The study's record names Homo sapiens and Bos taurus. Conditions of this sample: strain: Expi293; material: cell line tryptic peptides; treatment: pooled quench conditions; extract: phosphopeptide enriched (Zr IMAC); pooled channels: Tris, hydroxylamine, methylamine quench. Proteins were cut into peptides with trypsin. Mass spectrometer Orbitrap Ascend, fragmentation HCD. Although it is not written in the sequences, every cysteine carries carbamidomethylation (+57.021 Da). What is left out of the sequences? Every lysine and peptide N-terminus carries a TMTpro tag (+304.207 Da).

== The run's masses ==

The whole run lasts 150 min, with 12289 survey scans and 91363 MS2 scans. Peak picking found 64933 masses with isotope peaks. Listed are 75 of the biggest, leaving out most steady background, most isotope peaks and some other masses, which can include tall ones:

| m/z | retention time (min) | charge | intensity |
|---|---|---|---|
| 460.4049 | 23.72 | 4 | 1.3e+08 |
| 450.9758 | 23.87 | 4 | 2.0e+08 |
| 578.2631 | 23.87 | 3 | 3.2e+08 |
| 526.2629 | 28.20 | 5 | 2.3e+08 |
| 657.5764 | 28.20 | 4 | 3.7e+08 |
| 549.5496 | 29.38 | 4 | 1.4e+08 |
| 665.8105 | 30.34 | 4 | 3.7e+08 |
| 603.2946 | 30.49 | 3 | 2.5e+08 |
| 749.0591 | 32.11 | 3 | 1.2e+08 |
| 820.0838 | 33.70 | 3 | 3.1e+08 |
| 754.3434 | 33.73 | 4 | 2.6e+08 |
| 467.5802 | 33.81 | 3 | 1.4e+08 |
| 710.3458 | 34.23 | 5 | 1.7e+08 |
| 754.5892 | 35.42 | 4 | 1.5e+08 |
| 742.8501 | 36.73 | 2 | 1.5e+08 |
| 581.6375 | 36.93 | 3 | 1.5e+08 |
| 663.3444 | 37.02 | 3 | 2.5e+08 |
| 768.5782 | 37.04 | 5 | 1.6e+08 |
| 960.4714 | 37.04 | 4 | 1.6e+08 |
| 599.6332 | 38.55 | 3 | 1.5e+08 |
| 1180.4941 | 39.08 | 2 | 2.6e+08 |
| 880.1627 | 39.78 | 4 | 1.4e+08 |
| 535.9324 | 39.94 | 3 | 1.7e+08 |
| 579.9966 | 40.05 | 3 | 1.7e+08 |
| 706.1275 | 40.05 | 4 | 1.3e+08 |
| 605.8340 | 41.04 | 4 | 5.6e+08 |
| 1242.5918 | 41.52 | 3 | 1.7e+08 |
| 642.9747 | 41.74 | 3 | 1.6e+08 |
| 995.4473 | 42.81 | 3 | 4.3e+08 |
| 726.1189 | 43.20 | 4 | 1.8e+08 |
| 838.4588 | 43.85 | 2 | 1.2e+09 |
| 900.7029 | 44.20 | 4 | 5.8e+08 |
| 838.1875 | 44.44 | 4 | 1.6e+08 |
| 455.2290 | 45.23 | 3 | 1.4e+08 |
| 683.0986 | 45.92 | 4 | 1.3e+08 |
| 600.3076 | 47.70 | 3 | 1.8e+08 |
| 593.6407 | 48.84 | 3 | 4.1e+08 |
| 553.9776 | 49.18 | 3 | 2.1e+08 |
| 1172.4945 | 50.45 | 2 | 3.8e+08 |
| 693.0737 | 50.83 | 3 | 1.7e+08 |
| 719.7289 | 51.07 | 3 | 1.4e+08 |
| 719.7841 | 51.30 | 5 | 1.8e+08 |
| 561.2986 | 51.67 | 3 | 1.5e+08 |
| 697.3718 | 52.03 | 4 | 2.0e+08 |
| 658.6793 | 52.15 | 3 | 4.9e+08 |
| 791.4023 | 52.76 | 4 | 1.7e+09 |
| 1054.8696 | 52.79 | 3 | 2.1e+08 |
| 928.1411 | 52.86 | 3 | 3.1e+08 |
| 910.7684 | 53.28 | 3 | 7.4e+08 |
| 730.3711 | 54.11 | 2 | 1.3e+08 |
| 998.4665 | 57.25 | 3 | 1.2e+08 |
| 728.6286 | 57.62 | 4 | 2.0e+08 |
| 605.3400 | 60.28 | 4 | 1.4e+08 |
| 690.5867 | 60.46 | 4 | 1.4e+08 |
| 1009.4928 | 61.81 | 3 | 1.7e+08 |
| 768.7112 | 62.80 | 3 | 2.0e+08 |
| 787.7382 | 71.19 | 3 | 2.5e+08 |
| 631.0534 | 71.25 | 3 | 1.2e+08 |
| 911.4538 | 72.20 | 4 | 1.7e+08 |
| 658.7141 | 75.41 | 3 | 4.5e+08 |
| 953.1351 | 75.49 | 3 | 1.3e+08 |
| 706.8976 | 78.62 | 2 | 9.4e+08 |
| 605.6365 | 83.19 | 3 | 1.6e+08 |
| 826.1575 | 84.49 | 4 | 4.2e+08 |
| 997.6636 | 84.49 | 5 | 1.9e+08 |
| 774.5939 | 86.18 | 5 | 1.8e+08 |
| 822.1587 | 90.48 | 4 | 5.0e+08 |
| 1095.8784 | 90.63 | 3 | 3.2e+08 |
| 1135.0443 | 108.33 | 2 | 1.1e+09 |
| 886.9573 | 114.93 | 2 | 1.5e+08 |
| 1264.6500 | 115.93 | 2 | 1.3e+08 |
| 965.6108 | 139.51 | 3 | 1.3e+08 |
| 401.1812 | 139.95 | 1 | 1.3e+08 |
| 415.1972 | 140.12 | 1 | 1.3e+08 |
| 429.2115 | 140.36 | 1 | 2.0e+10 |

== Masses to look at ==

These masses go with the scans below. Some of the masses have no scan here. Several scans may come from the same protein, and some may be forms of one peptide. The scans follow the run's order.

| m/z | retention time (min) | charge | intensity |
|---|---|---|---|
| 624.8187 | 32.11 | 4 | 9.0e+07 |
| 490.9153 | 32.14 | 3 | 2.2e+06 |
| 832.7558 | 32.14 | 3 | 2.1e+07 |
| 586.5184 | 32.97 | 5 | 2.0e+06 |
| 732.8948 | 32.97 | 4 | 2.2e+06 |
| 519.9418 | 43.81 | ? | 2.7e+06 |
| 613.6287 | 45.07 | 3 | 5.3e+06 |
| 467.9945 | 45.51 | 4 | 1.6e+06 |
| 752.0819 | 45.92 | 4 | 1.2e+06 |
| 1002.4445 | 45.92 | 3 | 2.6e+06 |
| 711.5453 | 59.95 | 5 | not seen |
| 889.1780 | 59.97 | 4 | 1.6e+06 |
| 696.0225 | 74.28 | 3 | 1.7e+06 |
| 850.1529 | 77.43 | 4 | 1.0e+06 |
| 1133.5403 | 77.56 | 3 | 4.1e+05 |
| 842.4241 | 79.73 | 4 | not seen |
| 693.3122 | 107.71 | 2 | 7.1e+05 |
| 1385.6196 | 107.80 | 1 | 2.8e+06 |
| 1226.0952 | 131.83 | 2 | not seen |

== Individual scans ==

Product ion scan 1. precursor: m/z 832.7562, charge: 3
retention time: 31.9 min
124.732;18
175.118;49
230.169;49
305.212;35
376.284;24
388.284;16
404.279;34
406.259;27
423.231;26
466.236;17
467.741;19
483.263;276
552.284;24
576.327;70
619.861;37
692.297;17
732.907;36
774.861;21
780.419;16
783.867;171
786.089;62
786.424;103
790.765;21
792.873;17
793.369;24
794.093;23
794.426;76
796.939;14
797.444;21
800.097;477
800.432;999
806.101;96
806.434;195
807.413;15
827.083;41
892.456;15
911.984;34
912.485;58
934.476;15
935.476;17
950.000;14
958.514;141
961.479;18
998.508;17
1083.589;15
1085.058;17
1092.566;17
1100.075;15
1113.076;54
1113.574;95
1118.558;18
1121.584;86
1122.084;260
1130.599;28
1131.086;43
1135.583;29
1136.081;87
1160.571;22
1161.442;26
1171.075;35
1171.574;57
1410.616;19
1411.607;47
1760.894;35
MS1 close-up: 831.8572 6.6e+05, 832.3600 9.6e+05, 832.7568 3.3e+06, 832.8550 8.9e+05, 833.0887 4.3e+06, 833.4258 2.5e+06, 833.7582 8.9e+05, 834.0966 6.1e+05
Possible peptides:
#1 VGDTEKPEPERS[Phospho]PPNR, probability 0.99
Source protein: Splicing factor C9orf78 (C9orf78, Q9NZ63)
Peaks accounted for: 175.118 [y1] | 305.212 [cleaved tag] | 376.284 [a1] | 404.279 [b1] | 466.236 [y4-NH3] | 467.741 [y8-H3PO4++] | 483.263 [y4] | 552.284 [y5-H3PO4] | 576.327 [b3] | 619.861 [b6++] | 732.907 [b8++] | 796.939 [y11-H3PO4++] | 797.444 [y11-H3PO4++ 13C] | 800.097 [p-H3PO4+++] | 800.432 [p-H3PO4+++ 13C] | 827.083 [p-NH3+++] | 911.984 [y13-H3PO4++] | 912.485 [y13-H3PO4++ 13C] | 934.476 [y8-H3PO4] | 935.476 [y8-H3PO4 13C] | 958.514 [b12-H3PO4++] | 1160.571 [y10-H3PO4]

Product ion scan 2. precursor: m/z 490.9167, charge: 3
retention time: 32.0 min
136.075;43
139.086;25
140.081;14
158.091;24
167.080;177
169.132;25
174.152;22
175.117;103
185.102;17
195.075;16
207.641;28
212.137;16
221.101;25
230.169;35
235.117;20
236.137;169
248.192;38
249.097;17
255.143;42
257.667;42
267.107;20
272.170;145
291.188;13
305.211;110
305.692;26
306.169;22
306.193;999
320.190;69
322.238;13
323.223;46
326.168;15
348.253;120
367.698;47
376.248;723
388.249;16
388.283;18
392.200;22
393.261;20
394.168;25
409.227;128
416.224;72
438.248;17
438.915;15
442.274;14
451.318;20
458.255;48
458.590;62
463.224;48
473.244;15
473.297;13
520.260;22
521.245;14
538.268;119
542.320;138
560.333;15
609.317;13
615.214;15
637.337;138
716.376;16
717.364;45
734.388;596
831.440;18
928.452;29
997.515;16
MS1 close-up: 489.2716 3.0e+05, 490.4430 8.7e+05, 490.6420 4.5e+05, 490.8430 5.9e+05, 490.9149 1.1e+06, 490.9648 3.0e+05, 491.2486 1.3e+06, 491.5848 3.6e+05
Possible peptides:
#1 APS[Phospho]PPVEHPR, probability 0.99
Source protein: Proline and serine-rich protein 2 (PROSER2, Q86WR7)
Peaks accounted for: 158.091 [y1-NH3] | 175.117 [y1] | 235.117 [int(HP)] | 249.097 [int(EH-H2O)] | 255.143 [y2-NH3] | 267.107 [int(EH)] | 272.170 [y2] | 305.211 [cleaved tag] | 326.168 [int(PVE)] | 348.253 [a1] | 367.698 [y6++] | 376.248 [b1] | 392.200 [y3-NH3] | 409.227 [y3] | 416.224 [y7++] | 458.255 [p-H3PO4+++] | 458.590 [p-H3PO4+++ 13C] | 463.224 [int(PVEH)] | 473.297 [b2] | 520.260 [y4-H2O] | 521.245 [y4-NH3] | 538.268 [y4] | 542.320 [b3-H3PO4] | 637.337 [y5] | 716.376 [y6-H2O] | 717.364 [y6-NH3] | 734.388 [y6] | 831.440 [y7] | 997.515 [y9-H3PO4]

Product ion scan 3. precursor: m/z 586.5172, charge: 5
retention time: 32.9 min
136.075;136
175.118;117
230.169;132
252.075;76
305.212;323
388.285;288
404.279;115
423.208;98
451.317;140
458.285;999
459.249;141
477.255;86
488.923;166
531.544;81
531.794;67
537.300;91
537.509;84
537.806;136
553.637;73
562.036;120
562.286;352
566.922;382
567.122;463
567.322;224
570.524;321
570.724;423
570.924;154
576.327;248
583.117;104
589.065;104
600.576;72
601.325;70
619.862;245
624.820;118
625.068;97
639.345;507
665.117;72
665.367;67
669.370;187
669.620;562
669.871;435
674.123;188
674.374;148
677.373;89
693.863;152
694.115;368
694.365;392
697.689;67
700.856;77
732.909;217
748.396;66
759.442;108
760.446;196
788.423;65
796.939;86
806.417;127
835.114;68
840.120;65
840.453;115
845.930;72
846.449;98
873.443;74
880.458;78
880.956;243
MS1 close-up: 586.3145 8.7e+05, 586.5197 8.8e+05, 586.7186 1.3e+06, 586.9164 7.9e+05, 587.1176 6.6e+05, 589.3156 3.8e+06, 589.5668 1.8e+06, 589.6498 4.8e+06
Relative to scan 1, the neutral mass is about 432.30 Da heavier. Recurring here: scan 1's b1, b3, b6++ and b8++.
Possible peptides:
#1 VGDTEKPEPERS[Phospho]PPNRK, probability 0.99
Source protein: Splicing factor C9orf78 (C9orf78, Q9NZ63)
Peaks accounted for: 305.212 [cleaved tag] | 404.279 [b1] | 451.317 [y1] | 458.285 [y5++] | 488.923 [y9+++] | 566.922 [p-H3PO4^5] | 567.122 [p-H3PO4^5 13C] | 567.322 [p-H3PO4^5 13C2] | 576.327 [b3] | 583.117 [p-NH3^5] | 619.862 [b6++] | 677.373 [b4] | 732.909 [b8++] | 760.446 [int(TEKP)] | 796.939 [y11-H3PO4++] | 806.417 [b5] | 845.930 [y11++]

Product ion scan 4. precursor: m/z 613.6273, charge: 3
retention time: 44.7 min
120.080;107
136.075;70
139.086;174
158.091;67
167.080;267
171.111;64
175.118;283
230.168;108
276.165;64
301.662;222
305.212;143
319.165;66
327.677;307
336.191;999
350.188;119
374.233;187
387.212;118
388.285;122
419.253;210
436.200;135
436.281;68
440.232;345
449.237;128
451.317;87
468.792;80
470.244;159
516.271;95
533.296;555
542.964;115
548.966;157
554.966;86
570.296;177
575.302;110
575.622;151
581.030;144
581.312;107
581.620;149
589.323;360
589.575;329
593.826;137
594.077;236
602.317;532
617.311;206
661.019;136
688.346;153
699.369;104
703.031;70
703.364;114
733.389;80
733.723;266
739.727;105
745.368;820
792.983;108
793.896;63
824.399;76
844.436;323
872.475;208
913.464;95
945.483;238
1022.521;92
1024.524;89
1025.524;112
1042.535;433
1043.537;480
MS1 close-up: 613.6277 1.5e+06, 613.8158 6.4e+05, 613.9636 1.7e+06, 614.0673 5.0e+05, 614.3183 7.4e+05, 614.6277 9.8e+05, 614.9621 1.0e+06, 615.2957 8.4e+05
Possible peptides:
#1 NNS[Phospho]PPTVGAFGHTR, probability 0.99
Source protein: Ankyrin repeat and LEM domain-containing protein 2 (ANKLE2, Q86XL3)
Peaks accounted for: 120.080 [imm F] | 158.091 [y1-NH3] | 175.118 [y1] | 276.165 [y2] | 305.212 [cleaved tag] | 419.253 [b1] | 436.200 [y12+++] | 470.244 [y4] | 516.271 [b2-NH3] | 533.296 [b2] | 570.296 [y11++] | 602.317 [b3-H3PO4] | 617.311 [y5] | 688.346 [y6] | 699.369 [b4-H3PO4] | 745.368 [y7] | 844.436 [y8] | 945.483 [y9] | 1024.524 [y10-H2O] | 1025.524 [y10-H2O 13C] | 1042.535 [y10] | 1043.537 [y10 13C]

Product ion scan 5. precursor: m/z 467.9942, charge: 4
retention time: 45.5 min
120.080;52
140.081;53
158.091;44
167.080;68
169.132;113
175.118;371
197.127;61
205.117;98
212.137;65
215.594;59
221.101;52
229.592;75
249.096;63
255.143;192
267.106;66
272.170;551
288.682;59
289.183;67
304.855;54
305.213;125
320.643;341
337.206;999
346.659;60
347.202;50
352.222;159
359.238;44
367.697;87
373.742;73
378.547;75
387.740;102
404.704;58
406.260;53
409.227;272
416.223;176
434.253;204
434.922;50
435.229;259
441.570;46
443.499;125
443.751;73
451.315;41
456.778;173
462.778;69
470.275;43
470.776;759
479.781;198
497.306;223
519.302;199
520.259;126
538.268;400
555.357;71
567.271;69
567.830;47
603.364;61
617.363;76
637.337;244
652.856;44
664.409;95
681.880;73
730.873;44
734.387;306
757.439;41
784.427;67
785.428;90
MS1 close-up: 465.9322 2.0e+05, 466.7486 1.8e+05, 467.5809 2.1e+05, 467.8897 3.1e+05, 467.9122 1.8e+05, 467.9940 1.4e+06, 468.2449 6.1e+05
Relative to scan 2, this peptide measures about 398.22 Da heavier. The peaks in common include that scan's y1, y2, y3, y4, y5, y6, y6++ and y7++.
Possible peptides:
#1 ELRAPS[Phospho]PPVEHPR, probability 0.99
Source protein: Proline and serine-rich protein 2 (PROSER2, Q86WR7)
Peaks accounted for: 158.091 [y1-NH3] | 169.132 [int(PV-CO)] | 175.118 [y1] | 197.127 [int(PV)] | 205.117 [y3++] | 249.096 [int(EH-H2O)] | 255.143 [y2-NH3] | 267.106 [int(EH)] | 272.170 [y2] | 305.213 [cleaved tag] | 352.222 [b3++] | 367.697 [y6++] | 387.740 [b4++] | 406.260 [a1] | 409.227 [y3] | 416.223 [y7++] | 434.253 [b1] | 443.499 [p-H3PO4++++] | 443.751 [p-H3PO4++++ 13C] | 470.776 [b6-H3PO4++] | 519.302 [b7-H3PO4++] | 520.259 [y4-H2O] | 538.268 [y4] | 567.830 [b8-H3PO4++] | 617.363 [b9-H3PO4++] | 637.337 [y5] | 681.880 [b10-H3PO4++] | 730.873 [b10++] | 734.387 [y6]

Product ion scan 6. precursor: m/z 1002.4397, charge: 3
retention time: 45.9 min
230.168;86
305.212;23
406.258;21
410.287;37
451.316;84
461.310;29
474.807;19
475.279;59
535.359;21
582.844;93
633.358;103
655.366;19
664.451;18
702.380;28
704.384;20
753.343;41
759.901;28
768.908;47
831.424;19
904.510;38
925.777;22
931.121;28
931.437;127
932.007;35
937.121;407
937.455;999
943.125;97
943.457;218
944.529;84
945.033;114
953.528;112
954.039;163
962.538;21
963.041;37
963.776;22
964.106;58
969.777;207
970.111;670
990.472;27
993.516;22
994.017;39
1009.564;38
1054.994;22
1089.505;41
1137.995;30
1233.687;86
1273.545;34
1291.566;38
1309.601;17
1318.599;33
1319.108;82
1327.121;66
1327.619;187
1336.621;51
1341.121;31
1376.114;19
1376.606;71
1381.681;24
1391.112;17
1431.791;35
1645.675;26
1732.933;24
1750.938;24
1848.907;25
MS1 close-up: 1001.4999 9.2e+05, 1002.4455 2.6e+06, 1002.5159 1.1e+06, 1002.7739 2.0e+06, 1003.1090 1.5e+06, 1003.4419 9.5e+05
Possible peptides:
#1 RGDS[Phospho]ES[Phospho]EEDEQDSEEVRLK, probability 0.70
#2 RGDS[Phospho]ESEEDEQDS[Phospho]EEVRLK, probability 0.10
#3 RGDSES[Phospho]EEDEQDS[Phospho]EEVRLK, probability 0.05
Positional isomers that this scan does not fully resolve.
Source protein: Splicing factor C9orf78 (C9orf78, Q9NZ63)
Peaks accounted for (top candidate): 305.212 [cleaved tag] | 410.287 [y4++] | 451.316 [y1] | 461.310 [b1] | 474.807 [y5++] | 582.844 [y7++] | 633.358 [b3] | 702.380 [b4-H3PO4] | 704.384 [y9++] | 759.901 [y10-H2O++] | 768.908 [y10++] | 831.424 [b5-H3PO4] | 969.777 [p-H3PO4+++] | 970.111 [p-H3PO4+++ 13C] | 1137.995 [y16-H3PO4++]

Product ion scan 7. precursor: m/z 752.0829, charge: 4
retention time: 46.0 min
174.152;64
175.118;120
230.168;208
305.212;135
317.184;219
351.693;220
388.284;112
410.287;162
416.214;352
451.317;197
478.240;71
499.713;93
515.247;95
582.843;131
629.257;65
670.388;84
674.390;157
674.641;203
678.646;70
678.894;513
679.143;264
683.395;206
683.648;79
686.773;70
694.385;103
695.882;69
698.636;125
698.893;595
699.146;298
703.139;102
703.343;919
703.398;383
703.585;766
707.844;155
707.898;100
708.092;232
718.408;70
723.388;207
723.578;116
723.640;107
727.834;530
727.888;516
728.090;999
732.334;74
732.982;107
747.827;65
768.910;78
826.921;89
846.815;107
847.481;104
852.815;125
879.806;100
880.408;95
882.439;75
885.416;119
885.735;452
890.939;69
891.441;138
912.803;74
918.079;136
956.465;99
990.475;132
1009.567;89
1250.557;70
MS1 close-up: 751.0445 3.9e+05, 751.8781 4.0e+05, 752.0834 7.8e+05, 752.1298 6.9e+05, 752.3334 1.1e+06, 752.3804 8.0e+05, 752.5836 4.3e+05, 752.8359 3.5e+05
Possible peptides:
#1 RGDS[Phospho]ES[Phospho]EEDEQDSEEVRLK, probability 0.90
Source protein: Splicing factor C9orf78 (C9orf78, Q9NZ63)
Peaks accounted for: 305.212 [cleaved tag] | 317.184 [b3++] | 351.693 [b4-H3PO4++] | 410.287 [y4++] | 416.214 [b5-H3PO4++] | 451.317 [y1] | 499.713 [b6-H3PO4++] | 582.843 [y7++] | 695.882 [y9-NH3++] | 747.827 [p-NH3++++] | 768.910 [y10++] | 882.439 [y12-NH3++] | 890.939 [y12++] | 891.441 [y12++ 13C] | 912.803 [b12-NH3++]

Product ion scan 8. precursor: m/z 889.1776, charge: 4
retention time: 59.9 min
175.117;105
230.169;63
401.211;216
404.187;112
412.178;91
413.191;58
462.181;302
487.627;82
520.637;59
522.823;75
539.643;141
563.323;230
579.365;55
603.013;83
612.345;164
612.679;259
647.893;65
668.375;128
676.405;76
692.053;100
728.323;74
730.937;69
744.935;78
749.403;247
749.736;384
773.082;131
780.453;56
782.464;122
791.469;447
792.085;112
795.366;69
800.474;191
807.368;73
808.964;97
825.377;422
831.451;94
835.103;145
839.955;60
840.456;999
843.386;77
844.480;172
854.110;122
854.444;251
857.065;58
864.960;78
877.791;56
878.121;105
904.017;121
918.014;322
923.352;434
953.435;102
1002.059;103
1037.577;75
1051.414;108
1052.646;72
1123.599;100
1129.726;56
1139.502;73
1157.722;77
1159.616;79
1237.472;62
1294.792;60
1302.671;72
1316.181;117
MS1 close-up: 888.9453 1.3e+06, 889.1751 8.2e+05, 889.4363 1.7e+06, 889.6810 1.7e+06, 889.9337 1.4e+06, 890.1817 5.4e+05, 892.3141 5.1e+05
Possible peptides:
#1 RAQVLATIHGHAGAFPAAGDAGEGAPGGGSS[Phospho]PER, probability 0.80
#2 RAQVLATIHGHAGAFPAAGDAGEGAPGGGS[Phospho]SPER, probability 0.15
Positional isomers that this scan does not fully resolve.
Source protein: Proline and serine-rich protein 2 (PROSER2, Q86WR7)
Peaks accounted for (top candidate): 175.117 [y1] | 401.211 [y3] | 412.178 [int(PAAGD)] | 413.191 [y9-H3PO4++] | 462.181 [y9++] | 520.637 [b12+++] | 522.823 [b7++] | 539.643 [b13+++] | 563.323 [b14+++] | 579.365 [b8++] | 612.345 [b15+++] | 612.679 [b15+++ 13C] | 647.893 [b9++] | 668.375 [b17+++] | 676.405 [b10++] | 692.053 [b18+++] | 728.323 [y8-H3PO4] | 744.935 [b11++] | 749.403 [b20+++] | 749.736 [b20+++ 13C] | 773.082 [b21+++] | 780.453 [b12++] | 792.085 [b22+++] | 808.964 [b13++] | 825.377 [y9-H3PO4] | 835.103 [b23+++] | 844.480 [b14++] | 854.110 [b24+++] | 854.444 [b24+++ 13C] | 877.791 [b25+++] | 878.121 [b25+++ 13C] | 918.014 [b15++] | 923.352 [y9] | 953.435 [y11-H3PO4] | 1002.059 [b17++] | 1037.577 [b18++] | 1051.414 [y11] | 1123.599 [b20++] | 1129.726 [a8] | 1139.502 [y13-H3PO4] | 1157.722 [b8] | 1237.472 [y13] | 1294.792 [b9] | 1316.181 [b25++]

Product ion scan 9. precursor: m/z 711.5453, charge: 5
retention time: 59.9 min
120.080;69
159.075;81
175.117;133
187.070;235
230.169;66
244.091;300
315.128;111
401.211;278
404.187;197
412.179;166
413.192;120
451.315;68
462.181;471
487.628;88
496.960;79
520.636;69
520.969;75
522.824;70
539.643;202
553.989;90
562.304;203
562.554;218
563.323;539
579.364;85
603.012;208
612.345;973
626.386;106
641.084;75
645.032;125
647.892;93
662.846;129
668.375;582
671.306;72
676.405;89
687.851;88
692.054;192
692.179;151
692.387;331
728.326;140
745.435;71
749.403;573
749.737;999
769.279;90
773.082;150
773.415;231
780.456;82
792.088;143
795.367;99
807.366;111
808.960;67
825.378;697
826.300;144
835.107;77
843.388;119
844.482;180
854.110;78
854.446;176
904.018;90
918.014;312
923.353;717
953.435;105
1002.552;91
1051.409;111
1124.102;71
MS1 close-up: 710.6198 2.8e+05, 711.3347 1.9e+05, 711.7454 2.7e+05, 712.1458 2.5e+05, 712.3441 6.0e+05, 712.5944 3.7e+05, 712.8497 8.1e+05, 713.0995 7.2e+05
Possible peptides:
#1 RAQVLATIHGHAGAFPAAGDAGEGAPGGGSS[Phospho]PER, probability 0.75
#2 RAQVLATIHGHAGAFPAAGDAGEGAPGGGS[Phospho]SPER, probability 0.20
Positional isomers that this scan does not fully resolve.
Source protein: Proline and serine-rich protein 2 (PROSER2, Q86WR7)
Peaks accounted for (top candidate): 120.080 [imm F] | 159.075 [int(DA-CO)] | 175.117 [y1] | 187.070 [int(DA)] | 244.091 [int(AGD)] | 315.128 [int(AAGD)] | 401.211 [y3] | 412.179 [int(PAAGD)] | 413.192 [y9-H3PO4++] | 462.181 [y9++] | 496.960 [b11+++] | 520.636 [b12+++] | 520.969 [b12+++ 13C] | 522.824 [b7++] | 539.643 [b13+++] | 563.323 [b14+++] | 579.364 [b8++] | 612.345 [b15+++] | 647.892 [b9++] | 668.375 [b17+++] | 671.306 [y7-H3PO4] | 676.405 [b10++] | 692.054 [b18+++] | 692.387 [b18+++ 13C] | 728.326 [y8-H3PO4] | 749.403 [b20+++] | 749.737 [b20+++ 13C] | 769.279 [y7] | 773.082 [b21+++] | 773.415 [b21+++ 13C] | 780.456 [b12++] | 792.088 [b22+++] | 808.960 [b13++] | 825.378 [y9-H3PO4] | 826.300 [y8] | 835.107 [b23+++] | 844.482 [b14++] | 854.110 [b24+++] | 854.446 [b24+++ 13C] | 918.014 [b15++] | 923.353 [y9] | 953.435 [y11-H3PO4] | 1051.409 [y11]

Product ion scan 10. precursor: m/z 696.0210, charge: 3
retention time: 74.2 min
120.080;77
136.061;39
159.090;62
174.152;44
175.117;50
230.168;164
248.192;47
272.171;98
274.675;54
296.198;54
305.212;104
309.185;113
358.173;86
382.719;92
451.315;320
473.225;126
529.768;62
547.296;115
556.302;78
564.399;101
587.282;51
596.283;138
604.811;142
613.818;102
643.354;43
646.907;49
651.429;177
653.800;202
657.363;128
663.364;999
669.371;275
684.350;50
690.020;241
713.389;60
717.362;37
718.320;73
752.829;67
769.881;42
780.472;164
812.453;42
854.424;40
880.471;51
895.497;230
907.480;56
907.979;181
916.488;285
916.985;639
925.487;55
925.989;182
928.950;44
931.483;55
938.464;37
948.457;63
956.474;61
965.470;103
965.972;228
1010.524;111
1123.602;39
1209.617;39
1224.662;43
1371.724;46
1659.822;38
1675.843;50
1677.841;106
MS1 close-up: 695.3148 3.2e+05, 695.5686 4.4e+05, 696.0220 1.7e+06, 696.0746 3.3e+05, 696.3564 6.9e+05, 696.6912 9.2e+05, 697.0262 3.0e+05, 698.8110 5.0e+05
Possible peptides:
#1 SRS[Phospho]FTLDDESLK, probability 0.70
#2 S[Phospho]RSFTLDDESLK, probability 0.25
Positional isomers that this scan does not fully resolve.
Source protein: Proline and serine-rich protein 2 (PROSER2, Q86WR7)
Peaks accounted for (top candidate): 120.080 [imm F] | 274.675 [b2++] | 305.212 [cleaved tag] | 309.185 [b3-H3PO4++] | 358.173 [b3++] | 382.719 [b4-H3PO4++] | 451.315 [y1] | 473.225 [b5-H2O++] | 529.768 [b6-H2O++] | 547.296 [b7-H3PO4++] | 564.399 [y2] | 587.282 [b7-H2O++] | 596.283 [b7++] | 604.811 [b8-H3PO4++] | 651.429 [y3] | 653.800 [b8++] | 663.364 [p-H3PO4+++] | 690.020 [p-H2O+++] | 718.320 [b9++] | 752.829 [b10-H2O++] | 780.472 [y4] | 895.497 [y5] | 1010.524 [y6] | 1123.602 [y7] | 1224.662 [y8] | 1371.724 [y9]

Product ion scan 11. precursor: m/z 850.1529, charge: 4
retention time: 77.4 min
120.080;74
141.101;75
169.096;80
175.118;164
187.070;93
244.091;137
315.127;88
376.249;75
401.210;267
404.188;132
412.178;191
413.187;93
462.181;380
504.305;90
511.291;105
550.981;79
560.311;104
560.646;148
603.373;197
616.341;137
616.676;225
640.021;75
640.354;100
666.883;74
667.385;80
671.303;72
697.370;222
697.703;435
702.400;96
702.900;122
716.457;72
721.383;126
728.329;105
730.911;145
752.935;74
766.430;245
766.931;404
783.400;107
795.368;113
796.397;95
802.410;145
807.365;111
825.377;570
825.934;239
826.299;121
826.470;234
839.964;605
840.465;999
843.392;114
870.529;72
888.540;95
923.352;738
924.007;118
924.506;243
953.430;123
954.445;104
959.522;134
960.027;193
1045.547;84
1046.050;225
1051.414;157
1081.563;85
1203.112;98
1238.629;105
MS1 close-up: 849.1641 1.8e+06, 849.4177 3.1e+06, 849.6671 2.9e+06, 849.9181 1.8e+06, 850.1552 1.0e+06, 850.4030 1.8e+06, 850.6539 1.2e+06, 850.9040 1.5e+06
Possible peptides:
#1 AQVLATIHGHAGAFPAAGDAGEGAPGGGSS[Phospho]PER, probability 0.80
#2 AQVLATIHGHAGAFPAAGDAGEGAPGGGS[Phospho]SPER, probability 0.20
Positional isomers that this scan does not fully resolve.
Source protein: Proline and serine-rich protein 2 (PROSER2, Q86WR7)
Peaks accounted for (top candidate): 120.080 [imm F] | 141.101 [int(PA-CO)] | 169.096 [int(PA)] | 175.118 [y1] | 187.070 [int(DA)] | 244.091 [int(AGD)] | 315.127 [int(AAGD)] | 376.249 [b1] | 401.210 [y3] | 412.178 [int(PAAGD)] | 462.181 [y9++] | 504.305 [b2] | 511.291 [b13+++] | 560.311 [b14+++] | 560.646 [b14+++ 13C] | 603.373 [b3] | 616.341 [b16+++] | 616.676 [b16+++ 13C] | 640.021 [b17+++] | 640.354 [b17+++ 13C] | 666.883 [b10++] | 667.385 [b10++ 13C] | 671.303 [y7-H3PO4] | 697.370 [b19+++] | 697.703 [b19+++ 13C] | 702.400 [b11++] | 702.900 [b11++ 13C] | 716.457 [b4] | 728.329 [y8-H3PO4] | 730.911 [b12++] | 766.430 [b13++] | 766.931 [b13++ 13C] | 825.377 [y9-H3PO4] | 826.299 [y8] | 839.964 [b14++] | 840.465 [b14++ 13C] | 870.529 [b6-H2O] | 888.540 [b6] | 923.352 [y9] | 924.007 [b16++] | 924.506 [b16++ 13C] | 953.430 [y11-H3PO4] | 959.522 [b17++] | 960.027 [b17++ 13C] | 1045.547 [b19++] | 1051.414 [y11]

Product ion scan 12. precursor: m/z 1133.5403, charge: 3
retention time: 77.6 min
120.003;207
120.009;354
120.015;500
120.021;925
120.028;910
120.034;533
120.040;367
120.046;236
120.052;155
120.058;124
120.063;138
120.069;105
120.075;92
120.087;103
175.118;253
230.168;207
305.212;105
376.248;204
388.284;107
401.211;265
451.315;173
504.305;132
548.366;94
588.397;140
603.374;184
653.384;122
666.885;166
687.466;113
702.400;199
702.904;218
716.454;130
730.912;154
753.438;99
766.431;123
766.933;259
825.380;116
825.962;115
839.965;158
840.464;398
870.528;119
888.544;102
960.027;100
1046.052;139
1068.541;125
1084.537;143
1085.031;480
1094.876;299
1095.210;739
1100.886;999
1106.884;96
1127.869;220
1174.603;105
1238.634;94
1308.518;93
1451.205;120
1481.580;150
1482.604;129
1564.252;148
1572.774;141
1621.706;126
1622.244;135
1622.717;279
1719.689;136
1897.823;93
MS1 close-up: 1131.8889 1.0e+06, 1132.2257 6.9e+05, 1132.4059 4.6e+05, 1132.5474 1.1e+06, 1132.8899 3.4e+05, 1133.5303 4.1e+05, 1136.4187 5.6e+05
Possible peptides:
#1 AQVLATIHGHAGAFPAAGDAGEGAPGGGSS[Phospho]PER as its M+1 isotope, probability 0.75
#2 AQVLATIHGHAGAFPAAGDAGEGAPGGGS[Phospho]SPER as its M+1 isotope, probability 0.15
Positional isomers that this scan does not fully resolve.
Source protein: Proline and serine-rich protein 2 (PROSER2, Q86WR7)
Peaks accounted for (top candidate): 175.118 [y1] | 305.212 [cleaved tag] | 376.248 [b1] | 401.211 [y3] | 504.305 [b2] | 603.374 [b3] | 666.885 [b10++] | 702.400 [b11++] | 702.904 [b11++ 13C] | 716.454 [b4] | 730.912 [b12++] | 766.431 [b13++] | 766.933 [b13++ 13C] | 825.380 [y9-H3PO4] | 839.965 [b14++] | 840.464 [b14++ 13C] | 870.528 [b6-H2O] | 888.544 [b6] | 1308.518 [y14] | 1621.706 [y19-H3PO4] | 1622.717 [y19-H3PO4 13C] | 1719.689 [y19]

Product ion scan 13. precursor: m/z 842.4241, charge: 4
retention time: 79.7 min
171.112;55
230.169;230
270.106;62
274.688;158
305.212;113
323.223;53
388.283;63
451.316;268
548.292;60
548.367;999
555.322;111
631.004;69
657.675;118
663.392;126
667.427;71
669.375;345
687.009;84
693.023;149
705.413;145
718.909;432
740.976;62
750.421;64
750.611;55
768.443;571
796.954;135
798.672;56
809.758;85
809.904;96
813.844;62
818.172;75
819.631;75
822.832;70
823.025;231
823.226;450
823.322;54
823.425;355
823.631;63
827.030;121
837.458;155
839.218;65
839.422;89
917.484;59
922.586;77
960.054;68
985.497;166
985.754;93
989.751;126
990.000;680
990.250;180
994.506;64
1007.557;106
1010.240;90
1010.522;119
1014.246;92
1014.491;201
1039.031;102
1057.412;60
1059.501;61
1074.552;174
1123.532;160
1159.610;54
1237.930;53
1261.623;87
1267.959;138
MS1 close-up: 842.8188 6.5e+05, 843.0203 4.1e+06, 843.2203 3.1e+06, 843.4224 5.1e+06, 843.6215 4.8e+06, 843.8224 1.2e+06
Possible peptides:
#1 QKEDVEVVGGS[Phospho]DGEGAIGLSSDPK as its M+1 isotope, probability 0.98
Source protein: Anaphase-promoting complex subunit CDC26 (CDC26, Q8NHZ8)
Peaks accounted for: 171.112 [int(IG)] | 274.688 [y2++] | 305.212 [cleaved tag] | 451.316 [y1] | 548.367 [y2] | 555.322 [b4++] | 663.392 [y3] | 669.375 [b6++] | 718.909 [b7++] | 750.421 [y4] | 768.443 [b8++] | 796.954 [b9++] | 809.904 [y14-H3PO4++] | 837.458 [y5] | 917.484 [b12-H3PO4++] | 1007.557 [y7] | 1010.522 [b14-H3PO4++] | 1039.031 [b15-H3PO4++] | 1059.501 [b14++] | 1074.552 [b16-H3PO4++] | 1123.532 [b16++] | 1159.610 [b18-H3PO4++]

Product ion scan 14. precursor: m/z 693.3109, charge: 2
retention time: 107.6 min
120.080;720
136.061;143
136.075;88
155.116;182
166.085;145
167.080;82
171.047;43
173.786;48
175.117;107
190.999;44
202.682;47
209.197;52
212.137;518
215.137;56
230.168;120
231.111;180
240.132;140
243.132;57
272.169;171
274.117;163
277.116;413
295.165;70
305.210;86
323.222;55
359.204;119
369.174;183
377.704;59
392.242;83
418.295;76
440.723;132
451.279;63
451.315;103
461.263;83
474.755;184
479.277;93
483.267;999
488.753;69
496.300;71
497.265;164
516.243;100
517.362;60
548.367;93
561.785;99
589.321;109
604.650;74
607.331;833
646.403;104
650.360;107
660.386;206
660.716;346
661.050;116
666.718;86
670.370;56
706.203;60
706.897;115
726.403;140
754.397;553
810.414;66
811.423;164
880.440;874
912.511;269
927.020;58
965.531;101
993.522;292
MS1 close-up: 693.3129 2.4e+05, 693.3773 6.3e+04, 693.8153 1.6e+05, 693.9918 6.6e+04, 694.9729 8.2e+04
Possible peptides:
#1 SSQFGS[Phospho]LEF, probability 0.99
Source protein: Anaphase-promoting complex subunit CDC26 (CDC26, Q8NHZ8)
Peaks accounted for: 120.080 [imm F] | 166.085 [y1] | 277.116 [y2-H2O] | 305.210 [cleaved tag] | 392.242 [b1] | 451.279 [a2] | 461.263 [b2-H2O] | 479.277 [b2] | 589.321 [b3-H2O] | 607.331 [b3] | 726.403 [a4] | 754.397 [b4] | 811.423 [b5] | 880.440 [b6-H3PO4] | 993.522 [b7-H3PO4]

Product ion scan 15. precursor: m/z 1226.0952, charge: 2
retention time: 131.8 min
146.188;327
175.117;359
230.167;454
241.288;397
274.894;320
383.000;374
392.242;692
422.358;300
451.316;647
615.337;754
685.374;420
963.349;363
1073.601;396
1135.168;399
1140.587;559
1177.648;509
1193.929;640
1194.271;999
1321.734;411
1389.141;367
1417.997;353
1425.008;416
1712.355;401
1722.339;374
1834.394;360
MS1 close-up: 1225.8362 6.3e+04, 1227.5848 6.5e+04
Possible peptides: no confident match

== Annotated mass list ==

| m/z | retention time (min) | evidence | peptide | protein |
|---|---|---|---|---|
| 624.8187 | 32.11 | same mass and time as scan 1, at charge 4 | VGDTEKPEPERS[Phospho]PPNR | C9orf78 |
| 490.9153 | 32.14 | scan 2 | APS[Phospho]PPVEHPR | PROSER2 |
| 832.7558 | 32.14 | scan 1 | VGDTEKPEPERS[Phospho]PPNR | C9orf78 |
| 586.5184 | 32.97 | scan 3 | VGDTEKPEPERS[Phospho]PPNRK | C9orf78 |
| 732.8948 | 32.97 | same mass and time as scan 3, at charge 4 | VGDTEKPEPERS[Phospho]PPNRK | C9orf78 |
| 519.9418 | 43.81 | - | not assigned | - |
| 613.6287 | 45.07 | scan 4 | NNS[Phospho]PPTVGAFGHTR | ANKLE2 |
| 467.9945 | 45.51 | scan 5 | ELRAPS[Phospho]PPVEHPR | PROSER2 |
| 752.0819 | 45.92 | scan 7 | RGDS[Phospho]ES[Phospho]EEDEQDSEEVRLK | C9orf78 |
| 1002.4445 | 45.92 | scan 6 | RGDS[Phospho]ES[Phospho]EEDEQDSEEVRLK (site uncertain) | C9orf78 |
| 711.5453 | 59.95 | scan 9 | RAQVLATIHGHAGAFPAAGDAGEGAPGGGSS[Phospho]PER (site uncertain) | PROSER2 |
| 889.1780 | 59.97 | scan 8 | RAQVLATIHGHAGAFPAAGDAGEGAPGGGSS[Phospho]PER (site uncertain) | PROSER2 |
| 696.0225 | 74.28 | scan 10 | SRS[Phospho]FTLDDESLK (site uncertain) | PROSER2 |
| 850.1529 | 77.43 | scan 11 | AQVLATIHGHAGAFPAAGDAGEGAPGGGSS[Phospho]PER (site uncertain) | PROSER2 |
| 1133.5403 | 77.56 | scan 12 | AQVLATIHGHAGAFPAAGDAGEGAPGGGSS[Phospho]PER as its M+1 isotope (site uncertain) | PROSER2 |
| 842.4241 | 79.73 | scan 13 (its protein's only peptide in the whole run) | QKEDVEVVGGS[Phospho]DGEGAIGLSSDPK as its M+1 isotope | CDC26 (rests on one peptide) |
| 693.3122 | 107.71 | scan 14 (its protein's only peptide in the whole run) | SSQFGS[Phospho]LEF | CDC26 (rests on one peptide) |
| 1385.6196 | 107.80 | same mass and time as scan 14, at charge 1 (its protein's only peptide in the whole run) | SSQFGS[Phospho]LEF | CDC26 (rests on one peptide) |
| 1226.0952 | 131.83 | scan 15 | not assigned | - |

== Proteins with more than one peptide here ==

- Scans 1, 3, 6 and 7: 3 peptides of Splicing factor C9orf78 (C9orf78, Q9NZ63). These scans cover residues 12-30 and 250-266 of its 289 residues.
- Scans 2, 5, 8, 9, 10, 11 and 12: 5 peptides of Proline and serine-rich protein 2 (PROSER2, Q86WR7). These scans cover residues 41-52, 174-186 and 282-315 of its 435 residues.
- Scans 13 and 14: 2 peptides of Anaphase-promoting complex subunit CDC26 (CDC26, Q8NHZ8). These scans cover residues 32-55 and 77-85 of its 85 residues.